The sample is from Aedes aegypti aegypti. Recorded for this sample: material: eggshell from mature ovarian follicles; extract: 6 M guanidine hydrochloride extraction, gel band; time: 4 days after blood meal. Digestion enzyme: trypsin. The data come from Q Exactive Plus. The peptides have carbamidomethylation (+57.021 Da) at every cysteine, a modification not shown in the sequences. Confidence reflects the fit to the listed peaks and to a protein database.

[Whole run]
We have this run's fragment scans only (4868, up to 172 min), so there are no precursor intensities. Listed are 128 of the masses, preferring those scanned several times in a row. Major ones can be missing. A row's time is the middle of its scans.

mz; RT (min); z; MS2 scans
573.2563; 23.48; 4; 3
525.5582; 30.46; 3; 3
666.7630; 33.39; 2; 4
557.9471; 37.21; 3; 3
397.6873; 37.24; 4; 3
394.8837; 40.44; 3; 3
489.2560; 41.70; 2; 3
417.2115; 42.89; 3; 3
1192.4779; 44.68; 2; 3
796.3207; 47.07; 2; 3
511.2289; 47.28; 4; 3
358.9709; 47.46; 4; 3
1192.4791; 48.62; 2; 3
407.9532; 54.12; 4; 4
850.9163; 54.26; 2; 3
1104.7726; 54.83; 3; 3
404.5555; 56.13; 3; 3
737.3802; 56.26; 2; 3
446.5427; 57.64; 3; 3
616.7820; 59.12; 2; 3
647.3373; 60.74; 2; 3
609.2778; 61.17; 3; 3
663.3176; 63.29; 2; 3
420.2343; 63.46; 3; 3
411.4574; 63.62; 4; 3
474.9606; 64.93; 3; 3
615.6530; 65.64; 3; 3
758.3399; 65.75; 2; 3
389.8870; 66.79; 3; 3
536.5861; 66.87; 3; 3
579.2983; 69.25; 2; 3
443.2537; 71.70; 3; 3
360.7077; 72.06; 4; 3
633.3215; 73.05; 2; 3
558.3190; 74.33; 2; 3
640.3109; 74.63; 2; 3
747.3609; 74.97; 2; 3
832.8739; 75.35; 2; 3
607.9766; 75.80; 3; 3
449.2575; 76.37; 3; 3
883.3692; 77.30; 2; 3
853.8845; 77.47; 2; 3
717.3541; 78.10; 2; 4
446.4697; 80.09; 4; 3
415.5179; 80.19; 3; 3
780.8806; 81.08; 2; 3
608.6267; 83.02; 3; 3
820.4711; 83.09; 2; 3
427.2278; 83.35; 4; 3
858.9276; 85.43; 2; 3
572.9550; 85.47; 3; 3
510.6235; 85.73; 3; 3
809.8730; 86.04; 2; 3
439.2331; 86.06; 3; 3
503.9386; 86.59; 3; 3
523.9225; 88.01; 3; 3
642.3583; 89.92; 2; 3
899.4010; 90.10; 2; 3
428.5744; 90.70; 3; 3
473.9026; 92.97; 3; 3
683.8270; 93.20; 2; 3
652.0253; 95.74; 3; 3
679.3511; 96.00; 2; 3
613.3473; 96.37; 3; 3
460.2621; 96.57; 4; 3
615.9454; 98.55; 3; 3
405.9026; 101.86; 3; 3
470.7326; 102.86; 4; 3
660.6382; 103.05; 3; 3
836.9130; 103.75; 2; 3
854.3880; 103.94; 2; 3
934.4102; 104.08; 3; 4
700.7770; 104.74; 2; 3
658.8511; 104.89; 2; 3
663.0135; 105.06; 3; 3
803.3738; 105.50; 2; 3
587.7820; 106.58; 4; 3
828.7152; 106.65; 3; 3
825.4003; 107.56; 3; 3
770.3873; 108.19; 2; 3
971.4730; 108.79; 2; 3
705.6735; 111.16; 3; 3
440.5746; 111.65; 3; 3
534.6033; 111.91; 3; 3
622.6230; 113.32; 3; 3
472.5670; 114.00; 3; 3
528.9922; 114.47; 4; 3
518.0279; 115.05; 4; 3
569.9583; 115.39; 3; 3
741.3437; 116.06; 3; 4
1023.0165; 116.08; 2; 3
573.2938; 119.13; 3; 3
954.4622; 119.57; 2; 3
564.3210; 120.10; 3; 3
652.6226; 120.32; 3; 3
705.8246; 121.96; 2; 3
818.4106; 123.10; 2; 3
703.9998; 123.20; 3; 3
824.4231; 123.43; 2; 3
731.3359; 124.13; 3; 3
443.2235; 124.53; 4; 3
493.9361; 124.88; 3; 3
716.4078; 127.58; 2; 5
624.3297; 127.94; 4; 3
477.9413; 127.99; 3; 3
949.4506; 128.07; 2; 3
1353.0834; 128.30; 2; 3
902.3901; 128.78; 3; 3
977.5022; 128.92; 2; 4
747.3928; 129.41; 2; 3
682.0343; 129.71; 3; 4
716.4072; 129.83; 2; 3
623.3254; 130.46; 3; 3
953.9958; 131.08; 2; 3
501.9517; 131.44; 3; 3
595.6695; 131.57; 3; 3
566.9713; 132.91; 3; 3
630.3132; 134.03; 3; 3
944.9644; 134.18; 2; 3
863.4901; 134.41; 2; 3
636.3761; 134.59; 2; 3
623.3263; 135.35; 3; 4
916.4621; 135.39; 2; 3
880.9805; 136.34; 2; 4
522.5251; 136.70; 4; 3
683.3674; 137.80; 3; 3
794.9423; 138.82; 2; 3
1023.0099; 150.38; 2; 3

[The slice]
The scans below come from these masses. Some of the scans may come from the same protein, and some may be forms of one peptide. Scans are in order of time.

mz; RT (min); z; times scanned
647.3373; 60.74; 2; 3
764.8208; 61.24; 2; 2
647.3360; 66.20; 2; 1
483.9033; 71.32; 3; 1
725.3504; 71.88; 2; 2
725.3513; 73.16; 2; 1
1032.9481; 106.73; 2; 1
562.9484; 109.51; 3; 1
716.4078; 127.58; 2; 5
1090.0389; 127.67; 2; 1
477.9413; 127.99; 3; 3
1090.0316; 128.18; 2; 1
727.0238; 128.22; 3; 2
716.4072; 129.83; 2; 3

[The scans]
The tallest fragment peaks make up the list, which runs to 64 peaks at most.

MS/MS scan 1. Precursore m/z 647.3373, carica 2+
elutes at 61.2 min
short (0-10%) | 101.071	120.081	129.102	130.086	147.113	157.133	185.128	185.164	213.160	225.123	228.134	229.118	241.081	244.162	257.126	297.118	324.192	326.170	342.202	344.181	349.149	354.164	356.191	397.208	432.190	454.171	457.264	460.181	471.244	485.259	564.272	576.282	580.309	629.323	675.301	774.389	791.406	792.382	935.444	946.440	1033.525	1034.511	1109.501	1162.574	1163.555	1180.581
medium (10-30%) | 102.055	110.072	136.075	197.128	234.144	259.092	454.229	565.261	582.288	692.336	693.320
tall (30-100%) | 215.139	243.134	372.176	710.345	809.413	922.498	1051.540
Best match: LEEIVQQGYSK - firm, 99%
Fragment annotation: y1 at 147.11, y2 at 234.14, y3 at 397.21, y4 at 454.23, y5 at 582.29, y6 at 710.35, y7 at 809.41, y8 at 922.50, y9 at 1051.54, y10 at 1180.58, b2 at 243.13, b3 at 372.18, b4 at 485.26, y1-18 at 129.10, y1-17 at 130.09, y5-18 at 564.27, y5-17 at 565.26, y6-18 at 692.34, y6-17 at 693.32, y7-18 at 791.41, y7-17 at 792.38, y9-18 at 1033.53, y9-17 at 1034.51, y10-18 at 1162.57, y10-17 at 1163.56, b2-18 at 225.12, b3-18 at 354.16, a2 at 215.14, a3 at 344.18, a4 at 457.26, internal IV-28 at 185.16, internal IV at 213.16, internal VQ at 228.13, internal EE-18 at 241.08, internal QQ at 257.13, internal EE at 259.09, internal EIV-18 at 324.19, internal EIV at 342.20, internal QGY at 349.15, internal VQQ at 356.19, internal EEIV at 471.24, immonium Q at 101.07, immonium E at 102.06, immonium Y at 136.08

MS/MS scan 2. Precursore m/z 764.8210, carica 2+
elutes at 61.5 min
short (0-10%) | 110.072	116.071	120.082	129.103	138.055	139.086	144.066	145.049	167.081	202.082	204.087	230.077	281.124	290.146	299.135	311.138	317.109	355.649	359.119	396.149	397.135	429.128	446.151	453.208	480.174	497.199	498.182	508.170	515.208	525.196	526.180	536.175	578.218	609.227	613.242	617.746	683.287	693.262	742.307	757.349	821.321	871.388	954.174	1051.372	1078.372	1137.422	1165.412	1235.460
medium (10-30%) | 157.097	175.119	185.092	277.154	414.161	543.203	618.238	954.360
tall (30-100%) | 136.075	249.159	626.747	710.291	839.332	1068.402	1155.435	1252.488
Best match: YLPSNDEPCYDR - firm, 99%
Fragment annotation: y1 at 175.12, y2 at 290.15, y3 at 453.21, y4 at 613.24, y5 at 710.29, y6 at 839.33, y7 at 954.36, y8 at 1068.40, y9 at 1155.44, y9^2 at 578.22, y10 at 1252.49, y10^2 at 626.75, y11^2 at 683.29, b2 at 277.15, y5-17 at 693.26, y6-18 at 821.32, y8-17 at 1051.37, y9-18 at 1137.42, y10-17 at 1235.46, y10-18^2 at 617.75, y10-17^2 at 618.24, a2 at 249.16, internal PS-28 at 157.10, internal PS-18 at 167.08, internal PS at 185.09, internal SN at 202.08, internal ND at 230.08, internal PSN-18 at 281.12, internal PSN at 299.14, internal SND at 317.11, internal NDE at 359.12, internal PSND at 414.16, internal SNDE at 446.15, internal PSNDE at 543.20, immonium Y at 136.08

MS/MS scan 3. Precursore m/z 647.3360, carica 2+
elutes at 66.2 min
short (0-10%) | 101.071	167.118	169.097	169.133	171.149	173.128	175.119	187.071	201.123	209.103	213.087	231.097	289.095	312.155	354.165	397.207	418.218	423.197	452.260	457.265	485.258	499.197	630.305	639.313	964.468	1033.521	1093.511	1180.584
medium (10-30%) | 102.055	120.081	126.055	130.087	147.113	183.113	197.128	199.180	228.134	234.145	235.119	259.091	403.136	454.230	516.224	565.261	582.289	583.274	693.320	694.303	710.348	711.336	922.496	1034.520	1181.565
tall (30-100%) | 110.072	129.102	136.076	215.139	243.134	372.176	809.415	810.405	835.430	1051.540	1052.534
Same precursor as scan 1, but 5 min later. The peaks in common include that scan's y3, y4, y5, y6, y7, y8, y9 and y10.
Best match: LEEIVQQGYSK - firm, 99%
Fragment annotation: y1 at 147.11, y2 at 234.15, y3 at 397.21, y4 at 454.23, y5 at 582.29, y6 at 710.35, y7 at 809.42, y8 at 922.50, y9 at 1051.54, y10 at 1180.58, b2 at 243.13, b3 at 372.18, b4 at 485.26, y1-18 at 129.10, y1-17 at 130.09, y5-17 at 565.26, y6-17 at 693.32, y9-18 at 1033.52, y9-17 at 1034.52, b3-18 at 354.17, a2 at 215.14, a4 at 457.27, internal VQ at 228.13, internal EE-28 at 231.10, internal EE at 259.09, immonium Q at 101.07, immonium E at 102.06, immonium Y at 136.08, y9 isotope at 1052.53

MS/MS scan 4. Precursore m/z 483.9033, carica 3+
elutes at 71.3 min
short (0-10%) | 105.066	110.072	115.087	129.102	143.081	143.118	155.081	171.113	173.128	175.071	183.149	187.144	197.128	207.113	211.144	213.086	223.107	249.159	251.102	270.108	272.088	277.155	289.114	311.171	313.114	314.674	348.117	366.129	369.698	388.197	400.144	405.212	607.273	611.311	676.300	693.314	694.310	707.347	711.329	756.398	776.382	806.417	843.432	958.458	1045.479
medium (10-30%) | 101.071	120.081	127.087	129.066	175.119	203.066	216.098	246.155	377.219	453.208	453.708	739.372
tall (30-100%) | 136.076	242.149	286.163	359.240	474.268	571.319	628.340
Best match: AGLYSDSQGPDIAR - firm, 99%
Fragment annotation: y1 at 175.12, y2 at 246.16, y3 at 359.24, y4 at 474.27, y5 at 571.32, y5^2 at 286.16, y6 at 628.34, y6^2 at 314.67, y7 at 756.40, y8 at 843.43, y9 at 958.46, y10 at 1045.48, b2 at 129.07, b3 at 242.15, b4 at 405.21, b6 at 607.27, b7 at 694.31, y5-18^2 at 277.16, y6-17 at 611.31, y7-17 at 739.37, y7-18^2 at 369.70, a2 at 101.07, a4 at 377.22, internal GP-28 at 127.09, internal GL-28 at 143.12, internal GP at 155.08, internal GL at 171.11, internal SD-28 at 175.07, internal SD at 203.07, internal PD at 213.09, internal SQ at 216.10, internal YS-28 at 223.11, internal YS at 251.10, internal GPD at 270.11, internal YSD-18 at 348.12, internal YSD at 366.13, immonium Y at 136.08

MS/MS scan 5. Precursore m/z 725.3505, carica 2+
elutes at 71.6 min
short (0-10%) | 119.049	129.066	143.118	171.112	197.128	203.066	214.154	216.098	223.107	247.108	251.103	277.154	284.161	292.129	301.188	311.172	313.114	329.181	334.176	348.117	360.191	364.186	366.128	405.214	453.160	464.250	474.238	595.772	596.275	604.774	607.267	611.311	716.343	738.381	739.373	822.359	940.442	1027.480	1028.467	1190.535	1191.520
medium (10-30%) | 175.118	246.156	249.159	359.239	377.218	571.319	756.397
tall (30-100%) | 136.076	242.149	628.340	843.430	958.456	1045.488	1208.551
Same neutral mass as scan 4, in a different charge state and at about the same time. The peaks in common include that scan's y2, y3, y5, y6, y7, y8, y9 and y10.
Best match: AGLYSDSQGPDIAR - firm, 99%
Fragment annotation: y1 at 175.12, y2 at 246.16, y3 at 359.24, y5 at 571.32, y6 at 628.34, y7 at 756.40, y8 at 843.43, y9 at 958.46, y10 at 1045.49, y11 at 1208.55, y11^2 at 604.77, b2 at 129.07, b3 at 242.15, b4 at 405.21, b6 at 607.27, b8 at 822.36, y6-17 at 611.31, y7-18 at 738.38, y7-17 at 739.37, y9-18 at 940.44, y10-18 at 1027.48, y10-17 at 1028.47, y11-18 at 1190.54, y11-17 at 1191.52, y11-18^2 at 595.77, b5-18 at 474.24, a3 at 214.15, a4 at 377.22, parent-18^2 at 716.34, internal GL-28 at 143.12, internal GL at 171.11, internal SD at 203.07, internal SQ at 216.10, internal YS-28 at 223.11, internal LY-28 at 249.16, internal YS at 251.10, internal LY at 277.15, internal GLY at 334.18, internal YSD-18 at 348.12, internal LYS at 364.19, internal YSD at 366.13, internal YSDS at 453.16, immonium Y at 136.08

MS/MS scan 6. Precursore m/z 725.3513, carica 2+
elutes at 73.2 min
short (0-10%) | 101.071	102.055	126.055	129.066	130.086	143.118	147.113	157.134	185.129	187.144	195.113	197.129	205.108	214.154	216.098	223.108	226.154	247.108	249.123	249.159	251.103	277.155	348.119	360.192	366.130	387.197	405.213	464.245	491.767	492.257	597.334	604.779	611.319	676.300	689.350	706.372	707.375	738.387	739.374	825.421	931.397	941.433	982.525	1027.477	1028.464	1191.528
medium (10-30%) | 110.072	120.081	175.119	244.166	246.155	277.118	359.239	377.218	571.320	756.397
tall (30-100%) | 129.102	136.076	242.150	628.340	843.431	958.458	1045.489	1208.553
The same neutral mass as scan 4, at another charge, but 2 min later. The peaks in common include that scan's y2, y3, y5, y6, y7, y8, y9 and y10.
Best match: AGLYSDSQGPDIAR - firm, 99%
Fragment annotation: y1 at 175.12, y2 at 246.16, y3 at 359.24, y5 at 571.32, y6 at 628.34, y7 at 756.40, y8 at 843.43, y9 at 958.46, y10 at 1045.49, y11 at 1208.55, y11^2 at 604.78, b2 at 129.07, b3 at 242.15, b4 at 405.21, y6-17 at 611.32, y7-18 at 738.39, y7-17 at 739.37, y8-18 at 825.42, y9-17 at 941.43, y10-18 at 1027.48, y10-17 at 1028.46, y11-17 at 1191.53, a2 at 101.07, a3 at 214.15, a4 at 377.22, internal IA-28 at 157.13, internal IA at 185.13, internal SQ at 216.10, internal YS-28 at 223.11, internal LY-28 at 249.16, internal YS at 251.10, internal LY at 277.16, internal YSD-18 at 348.12, internal YSD at 366.13, immonium Y at 136.08

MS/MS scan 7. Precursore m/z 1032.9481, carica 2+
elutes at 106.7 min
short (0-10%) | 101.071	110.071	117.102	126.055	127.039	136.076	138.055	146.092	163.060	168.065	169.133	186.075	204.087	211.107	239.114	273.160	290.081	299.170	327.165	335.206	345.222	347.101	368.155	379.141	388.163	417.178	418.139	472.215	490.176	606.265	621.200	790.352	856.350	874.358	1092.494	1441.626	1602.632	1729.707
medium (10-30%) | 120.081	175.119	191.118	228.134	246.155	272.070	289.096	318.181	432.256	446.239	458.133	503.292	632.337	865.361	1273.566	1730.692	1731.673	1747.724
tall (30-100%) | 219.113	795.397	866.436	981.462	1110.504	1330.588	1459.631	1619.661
Best match: FAVQCEGYEDAYEASVAR - firm, 99%
Fragment annotation: y1 at 175.12, y2 at 246.16, y3 at 345.22, y4 at 432.26, y5 at 503.29, y6 at 632.34, y7 at 795.40, y8 at 866.44, y9 at 981.46, y10 at 1110.50, y11 at 1273.57, y12 at 1330.59, y13 at 1459.63, y14 at 1619.66, y15 at 1747.72, y15^2 at 874.36, b2 at 219.11, b3 at 318.18, b4 at 446.24, b5 at 606.27, y10-18 at 1092.49, y13-18 at 1441.63, y14-17 at 1602.63, y15-18 at 1729.71, y15-17 at 1730.69, y15-18^2 at 865.36, a2 at 191.12, internal VQ at 228.13, internal CE-18 at 272.07, internal QC at 289.10, internal CE at 290.08, internal AVQ at 299.17, internal CEG at 347.10, internal VQC at 388.16, internal QCE at 418.14, immonium Q at 101.07, immonium F at 120.08, immonium Y at 136.08

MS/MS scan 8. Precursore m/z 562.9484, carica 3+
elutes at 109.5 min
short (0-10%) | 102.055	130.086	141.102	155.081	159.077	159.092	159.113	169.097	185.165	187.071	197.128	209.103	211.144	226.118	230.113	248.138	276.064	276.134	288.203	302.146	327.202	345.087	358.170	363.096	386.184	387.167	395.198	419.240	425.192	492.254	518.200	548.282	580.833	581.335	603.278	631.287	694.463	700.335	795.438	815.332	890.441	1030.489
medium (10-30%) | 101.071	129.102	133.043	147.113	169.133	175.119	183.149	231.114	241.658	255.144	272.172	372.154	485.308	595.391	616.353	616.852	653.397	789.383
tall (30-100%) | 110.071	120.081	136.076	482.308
Best match: TQQCICDSVLPLPR - firm, 99%
Fragment annotation: y1 at 175.12, y2 at 272.17, y4 at 482.31, y4^2 at 241.66, y5 at 595.39, y6 at 694.46, b2 at 230.11, b3 at 358.17, b4 at 518.20, b5 at 631.29, y2-17 at 255.14, internal CDS-18 at 345.09, internal CDS at 363.10, immonium Q at 101.07, immonium C(cam) at 133.04

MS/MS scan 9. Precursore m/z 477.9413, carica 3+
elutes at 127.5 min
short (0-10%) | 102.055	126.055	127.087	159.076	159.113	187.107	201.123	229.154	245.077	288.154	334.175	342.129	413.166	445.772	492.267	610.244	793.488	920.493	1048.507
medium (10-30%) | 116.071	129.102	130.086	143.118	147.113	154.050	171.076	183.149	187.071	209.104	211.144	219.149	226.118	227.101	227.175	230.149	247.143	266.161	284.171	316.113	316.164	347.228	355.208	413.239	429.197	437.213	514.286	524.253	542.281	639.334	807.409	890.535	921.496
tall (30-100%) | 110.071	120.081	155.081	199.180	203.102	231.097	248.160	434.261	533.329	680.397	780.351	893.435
Best match: LIADEPLFVSVTK - firm, 99%
Fragment annotation: y1 at 147.11, y2 at 248.16, y3 at 347.23, y4 at 434.26, y5 at 533.33, y6 at 680.40, y7 at 793.49, y8 at 890.54, y8^2 at 445.77, b2 at 227.18, b4 at 413.24, b5 at 542.28, b6 at 639.33, y1-18 at 129.10, y1-17 at 130.09, y2-18 at 230.15, y2-17^2 at 116.07, a2 at 199.18, a5 at 514.29, internal AD-28 at 159.08, internal VS-28 at 159.11, internal PL-28 at 183.15, internal AD at 187.07, internal VS at 187.11, internal VT at 201.12, internal PL at 211.14, internal FV-28 at 219.15, internal EP at 227.10, internal DE at 245.08, internal FV at 247.14, internal SVT at 288.15, internal ADE at 316.11, internal FVS-18 at 316.16, internal FVS at 334.18, internal DEP at 342.13, internal ADEP at 413.17, internal IADE at 429.20, immonium E at 102.06, immonium F at 120.08

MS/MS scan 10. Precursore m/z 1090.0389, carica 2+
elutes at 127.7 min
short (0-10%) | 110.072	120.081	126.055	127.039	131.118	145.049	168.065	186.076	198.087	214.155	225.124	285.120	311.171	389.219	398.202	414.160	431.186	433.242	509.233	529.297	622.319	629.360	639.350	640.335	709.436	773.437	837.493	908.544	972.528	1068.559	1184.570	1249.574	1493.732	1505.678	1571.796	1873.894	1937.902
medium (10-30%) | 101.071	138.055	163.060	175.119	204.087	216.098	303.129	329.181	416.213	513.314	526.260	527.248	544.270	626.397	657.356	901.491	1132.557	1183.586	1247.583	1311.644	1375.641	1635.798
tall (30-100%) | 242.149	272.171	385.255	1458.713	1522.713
Best match: LQSSQIFQDCAQM[Oxidation]LQIPR - firm, 99%
Fragment annotation: y1 at 175.12, y2 at 272.17, y3 at 385.26, y4 at 513.31, y5 at 626.40, y6 at 773.44, y7 at 901.49, y8 at 972.53, y9 at 1132.56, y10 at 1247.58, y11 at 1375.64, y12 at 1522.71, y13 at 1635.80, y16 at 1937.90, b2 at 242.15, b3 at 329.18, b4 at 416.21, b5 at 544.27, b6 at 657.36, y6-64 at 709.44, y7-64 at 837.49, y9-64 at 1068.56, y10-64 at 1183.59, y11-64 at 1311.64, y12-64 at 1458.71, y12-17 at 1505.68, y13-64 at 1571.80, b2-17 at 225.12, b3-18 at 311.17, b4-18 at 398.20, b5-18 at 526.26, b5-17 at 527.25, b6-18 at 639.35, b6-17 at 640.34, a2 at 214.16, a6 at 629.36, internal QS-18 at 198.09, internal QS at 216.10, internal QSS-18 at 285.12, internal QSS at 303.13, internal QIF at 389.22, internal QSSQ at 431.19, immonium Q at 101.07, immonium F at 120.08

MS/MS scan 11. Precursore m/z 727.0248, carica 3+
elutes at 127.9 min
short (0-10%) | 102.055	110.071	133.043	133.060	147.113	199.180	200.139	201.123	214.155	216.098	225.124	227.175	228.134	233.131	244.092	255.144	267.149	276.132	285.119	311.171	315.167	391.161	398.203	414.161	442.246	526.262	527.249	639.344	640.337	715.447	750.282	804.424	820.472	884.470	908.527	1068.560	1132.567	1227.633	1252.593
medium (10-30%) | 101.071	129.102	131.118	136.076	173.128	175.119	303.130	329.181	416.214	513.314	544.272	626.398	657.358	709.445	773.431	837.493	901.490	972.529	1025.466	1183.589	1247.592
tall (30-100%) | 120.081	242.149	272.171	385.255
The same neutral mass as scan 10, at another charge and at about the same time. Recurring here: scan 10's y3, y4, y5, y6, y7, y8, y9 and y10.
Best match: LQSSQIFQDCAQM[Oxidation]LQIPR - firm, 99%
Fragment annotation: y1 at 175.12, y2 at 272.17, y3 at 385.26, y4 at 513.31, y5 at 626.40, y6 at 773.43, y7 at 901.49, y8 at 972.53, y9 at 1132.57, y10 at 1247.59, b2 at 242.15, b3 at 329.18, b4 at 416.21, b5 at 544.27, b6 at 657.36, b7 at 804.42, y2-17 at 255.14, y7-64 at 837.49, y7-17 at 884.47, y8-64 at 908.53, y9-64 at 1068.56, y10-64 at 1183.59, b2-17 at 225.12, b3-18 at 311.17, b4-18 at 398.20, b5-18 at 526.26, b5-17 at 527.25, b6-18 at 639.34, a2 at 214.16, internal QS at 216.10, internal QD at 244.09, internal FQ at 276.13, internal QSS-18 at 285.12, internal QSS at 303.13, internal FQD at 391.16, immonium Q at 101.07, immonium F at 120.08, immonium C(cam) at 133.04

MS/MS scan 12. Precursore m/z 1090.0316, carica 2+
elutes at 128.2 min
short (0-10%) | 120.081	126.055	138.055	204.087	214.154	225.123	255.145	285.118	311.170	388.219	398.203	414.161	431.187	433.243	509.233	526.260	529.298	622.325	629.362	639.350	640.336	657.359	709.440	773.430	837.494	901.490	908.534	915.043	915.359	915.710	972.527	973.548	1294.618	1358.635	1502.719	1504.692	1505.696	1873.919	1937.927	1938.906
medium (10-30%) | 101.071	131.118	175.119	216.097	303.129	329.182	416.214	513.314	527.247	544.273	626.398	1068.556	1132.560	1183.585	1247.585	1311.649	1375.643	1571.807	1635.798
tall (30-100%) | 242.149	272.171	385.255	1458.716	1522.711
Same neutral mass as scan 11, in a different charge state and at about the same time. Shared peaks include that scan's y3, y4, y5, y6, y7, y8, y9 and y10.
Best match: LQSSQIFQDCAQM[Oxidation]LQIPR - firm, 99%
Fragment annotation: y1 at 175.12, y2 at 272.17, y3 at 385.26, y4 at 513.31, y5 at 626.40, y6 at 773.43, y7 at 901.49, y8 at 972.53, y9 at 1132.56, y10 at 1247.59, y11 at 1375.64, y12 at 1522.71, y13 at 1635.80, y16 at 1937.93, b2 at 242.15, b3 at 329.18, b4 at 416.21, b5 at 544.27, b6 at 657.36, y2-17 at 255.15, y6-64 at 709.44, y7-64 at 837.49, y8-64 at 908.53, y9-64 at 1068.56, y10-64 at 1183.59, y11-64 at 1311.65, y12-64 at 1458.72, y12-18 at 1504.69, y12-17 at 1505.70, y13-64 at 1571.81, y16-64 at 1873.92, b2-17 at 225.12, b3-18 at 311.17, b4-18 at 398.20, b5-18 at 526.26, b5-17 at 527.25, b6-18 at 639.35, b6-17 at 640.34, a2 at 214.15, a4 at 388.22, a6 at 629.36, internal QS at 216.10, internal QSS-18 at 285.12, internal QSS at 303.13, internal QSSQ at 431.19, immonium Q at 101.07, immonium F at 120.08

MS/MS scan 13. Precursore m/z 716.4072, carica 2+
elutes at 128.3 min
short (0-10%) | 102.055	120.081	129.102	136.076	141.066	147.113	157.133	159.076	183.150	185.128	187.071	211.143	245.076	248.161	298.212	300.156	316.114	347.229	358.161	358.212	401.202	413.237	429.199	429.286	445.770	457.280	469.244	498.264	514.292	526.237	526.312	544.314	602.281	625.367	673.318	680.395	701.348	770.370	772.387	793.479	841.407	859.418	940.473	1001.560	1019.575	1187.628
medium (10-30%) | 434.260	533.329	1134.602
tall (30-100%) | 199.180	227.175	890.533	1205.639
Same neutral mass as scan 9, in a different charge state. Shared peaks include scan 9's y2, y3, y4, y5, y6, y7, y8 and y8^2.
Best match: LIADEPLFVSVTK - firm, 99%
Fragment annotation: y1 at 147.11, y2 at 248.16, y3 at 347.23, y4 at 434.26, y5 at 533.33, y6 at 680.40, y7 at 793.48, y8 at 890.53, y8^2 at 445.77, y9 at 1019.58, y10 at 1134.60, y11 at 1205.64, b2 at 227.18, b3 at 298.21, b4 at 413.24, y1-18 at 129.10, y9-18 at 1001.56, y11-18 at 1187.63, a2 at 199.18, internal IA-28 at 157.13, internal AD-28 at 159.08, internal PL-28 at 183.15, internal IA at 185.13, internal AD at 187.07, internal PL at 211.14, internal DE at 245.08, internal IAD at 300.16, internal ADE at 316.11, internal PLF at 358.21, internal IADE at 429.20, internal PLFV at 457.28, internal PLFVS at 544.31, immonium E at 102.06, immonium F at 120.08

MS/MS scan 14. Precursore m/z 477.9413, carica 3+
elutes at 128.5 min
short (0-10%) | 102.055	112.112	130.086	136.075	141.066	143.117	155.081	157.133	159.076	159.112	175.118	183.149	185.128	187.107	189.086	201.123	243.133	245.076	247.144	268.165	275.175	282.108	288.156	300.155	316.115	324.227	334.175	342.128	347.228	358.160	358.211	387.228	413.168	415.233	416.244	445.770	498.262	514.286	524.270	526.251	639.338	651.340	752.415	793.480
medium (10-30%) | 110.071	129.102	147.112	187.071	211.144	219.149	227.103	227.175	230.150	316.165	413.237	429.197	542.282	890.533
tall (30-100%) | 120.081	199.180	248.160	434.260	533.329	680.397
Same precursor as scan 9. Recurring here: scan 9's y2, y3, y4, y5, y6, y7, y8 and y8^2.
Best match: LIADEPLFVSVTK - firm, 99%
Fragment annotation: y1 at 147.11, y2 at 248.16, y3 at 347.23, y4 at 434.26, y5 at 533.33, y6 at 680.40, y7 at 793.48, y8 at 890.53, y8^2 at 445.77, b2 at 227.18, b4 at 413.24, b5 at 542.28, b6 at 639.34, b7 at 752.42, y1-18 at 129.10, y1-17 at 130.09, y2-18 at 230.15, b5-18 at 524.27, a2 at 199.18, a5 at 514.29, internal IA-28 at 157.13, internal AD-28 at 159.08, internal VS-28 at 159.11, internal PL-28 at 183.15, internal IA at 185.13, internal AD at 187.07, internal VS at 187.11, internal VT at 201.12, internal PL at 211.14, internal FV-28 at 219.15, internal EP at 227.10, internal DE at 245.08, internal FV at 247.14, internal SVT at 288.16, internal IAD at 300.16, internal ADE at 316.12, internal FVS-18 at 316.17, internal FVS at 334.18, internal DEP at 342.13, internal PLF at 358.21, internal ADEP at 413.17, internal IADE at 429.20, immonium E at 102.06, immonium F at 120.08

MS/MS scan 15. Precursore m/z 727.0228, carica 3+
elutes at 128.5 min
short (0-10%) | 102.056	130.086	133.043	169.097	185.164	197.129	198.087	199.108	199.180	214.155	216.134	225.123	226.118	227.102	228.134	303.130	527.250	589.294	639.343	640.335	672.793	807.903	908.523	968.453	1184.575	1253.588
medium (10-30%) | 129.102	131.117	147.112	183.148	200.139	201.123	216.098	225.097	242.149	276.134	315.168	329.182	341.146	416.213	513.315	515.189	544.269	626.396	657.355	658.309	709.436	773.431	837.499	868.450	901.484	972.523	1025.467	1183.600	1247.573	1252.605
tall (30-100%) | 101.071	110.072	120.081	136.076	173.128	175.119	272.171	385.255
The same neutral mass as scan 12, at another charge and at about the same time. Shared peaks include scan 12's y2, y3, y4, y5, y6, y7, y8 and y10.
Best match: LQSSQIFQDCAQM[Oxidation]LQIPR - firm, 99%
Fragment annotation: y1 at 175.12, y2 at 272.17, y3 at 385.26, y4 at 513.32, y5 at 626.40, y6 at 773.43, y7 at 901.48, y8 at 972.52, y10 at 1247.57, b2 at 242.15, b3 at 329.18, b4 at 416.21, b5 at 544.27, b6 at 657.36, y6-64 at 709.44, y8-64 at 908.52, b2-17 at 225.12, b5-17 at 527.25, b6-18 at 639.34, b6-17 at 640.34, a2 at 214.16, internal QS-18 at 198.09, internal QS at 216.10, internal FQ at 276.13, internal QSS at 303.13, immonium Q at 101.07, immonium F at 120.08, immonium C(cam) at 133.04

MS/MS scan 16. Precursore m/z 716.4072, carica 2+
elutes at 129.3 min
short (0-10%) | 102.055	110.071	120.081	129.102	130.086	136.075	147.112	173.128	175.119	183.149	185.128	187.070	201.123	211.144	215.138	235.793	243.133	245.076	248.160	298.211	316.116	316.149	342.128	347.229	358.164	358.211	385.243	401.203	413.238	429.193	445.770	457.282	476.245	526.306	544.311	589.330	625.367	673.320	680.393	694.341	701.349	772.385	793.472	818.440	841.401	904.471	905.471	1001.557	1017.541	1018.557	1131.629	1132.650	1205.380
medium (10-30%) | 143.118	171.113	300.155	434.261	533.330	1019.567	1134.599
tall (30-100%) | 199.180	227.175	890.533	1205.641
Same precursor as scan 13. Recurring here: that scan's y5, y6, y7, y8, y8^2, y9, y10 and y11.
Best match: LIADEPLFVSVTK - firm, 99%
Fragment annotation: y1 at 147.11, y2 at 248.16, y3 at 347.23, y4 at 434.26, y5 at 533.33, y6 at 680.39, y7 at 793.47, y8 at 890.53, y8^2 at 445.77, y9 at 1019.57, y10 at 1134.60, y11 at 1205.64, b2 at 227.18, b3 at 298.21, b4 at 413.24, y1-18 at 129.10, y1-17 at 130.09, y9-18 at 1001.56, a2 at 199.18, a4 at 385.24, internal VT-28 at 173.13, internal PL-28 at 183.15, internal IA at 185.13, internal AD at 187.07, internal VT at 201.12, internal PL at 211.14, internal DE at 245.08, internal IAD at 300.16, internal DEP at 342.13, internal PLF at 358.21, internal PLFV at 457.28, internal PLFVS at 544.31, immonium E at 102.06, immonium F at 120.08

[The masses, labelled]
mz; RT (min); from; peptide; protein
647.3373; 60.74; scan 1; LEEIVQQGYSK; Uncharacterized protein (A0A1S4F4X2)
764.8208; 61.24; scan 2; YLPSNDEPCYDR; Uncharacterized protein (A0A1S4F4X2)
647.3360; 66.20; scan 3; LEEIVQQGYSK; Uncharacterized protein (A0A1S4F4X2)
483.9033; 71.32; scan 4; AGLYSDSQGPDIAR; Uncharacterized protein (A0A1S4F4X2)
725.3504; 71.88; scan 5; AGLYSDSQGPDIAR; Uncharacterized protein (A0A1S4F4X2)
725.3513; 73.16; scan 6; AGLYSDSQGPDIAR; Uncharacterized protein (A0A1S4F4X2)
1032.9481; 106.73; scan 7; FAVQCEGYEDAYEASVAR; Uncharacterized protein (A0A1S4F4X2)
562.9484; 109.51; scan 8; TQQCICDSVLPLPR; Uncharacterized protein (A0A1S4F4X2)
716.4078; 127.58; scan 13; LIADEPLFVSVTK; Uncharacterized protein (A0A1S4F4X2)
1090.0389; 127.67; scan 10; LQSSQIFQDCAQM[Oxidation]LQIPR; Uncharacterized protein (A0A1S4F4X2)
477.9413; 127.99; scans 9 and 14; LIADEPLFVSVTK; Uncharacterized protein (A0A1S4F4X2)
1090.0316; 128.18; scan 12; LQSSQIFQDCAQM[Oxidation]LQIPR; Uncharacterized protein (A0A1S4F4X2)
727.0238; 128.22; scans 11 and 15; LQSSQIFQDCAQM[Oxidation]LQIPR; Uncharacterized protein (A0A1S4F4X2)
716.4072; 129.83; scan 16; LIADEPLFVSVTK; Uncharacterized protein (A0A1S4F4X2)

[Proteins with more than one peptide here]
- Scans 1, 2, 3, 4, 5, 6, 7, 8, 9, 10, 11, 12, 13, 14, 15 and 16: 7 peptides of Uncharacterized protein (5578352, A0A1S4F4X2). These scans cover residues 57-68, 105-118, 139-169, 172-182 and 197-228 of its 278 residues.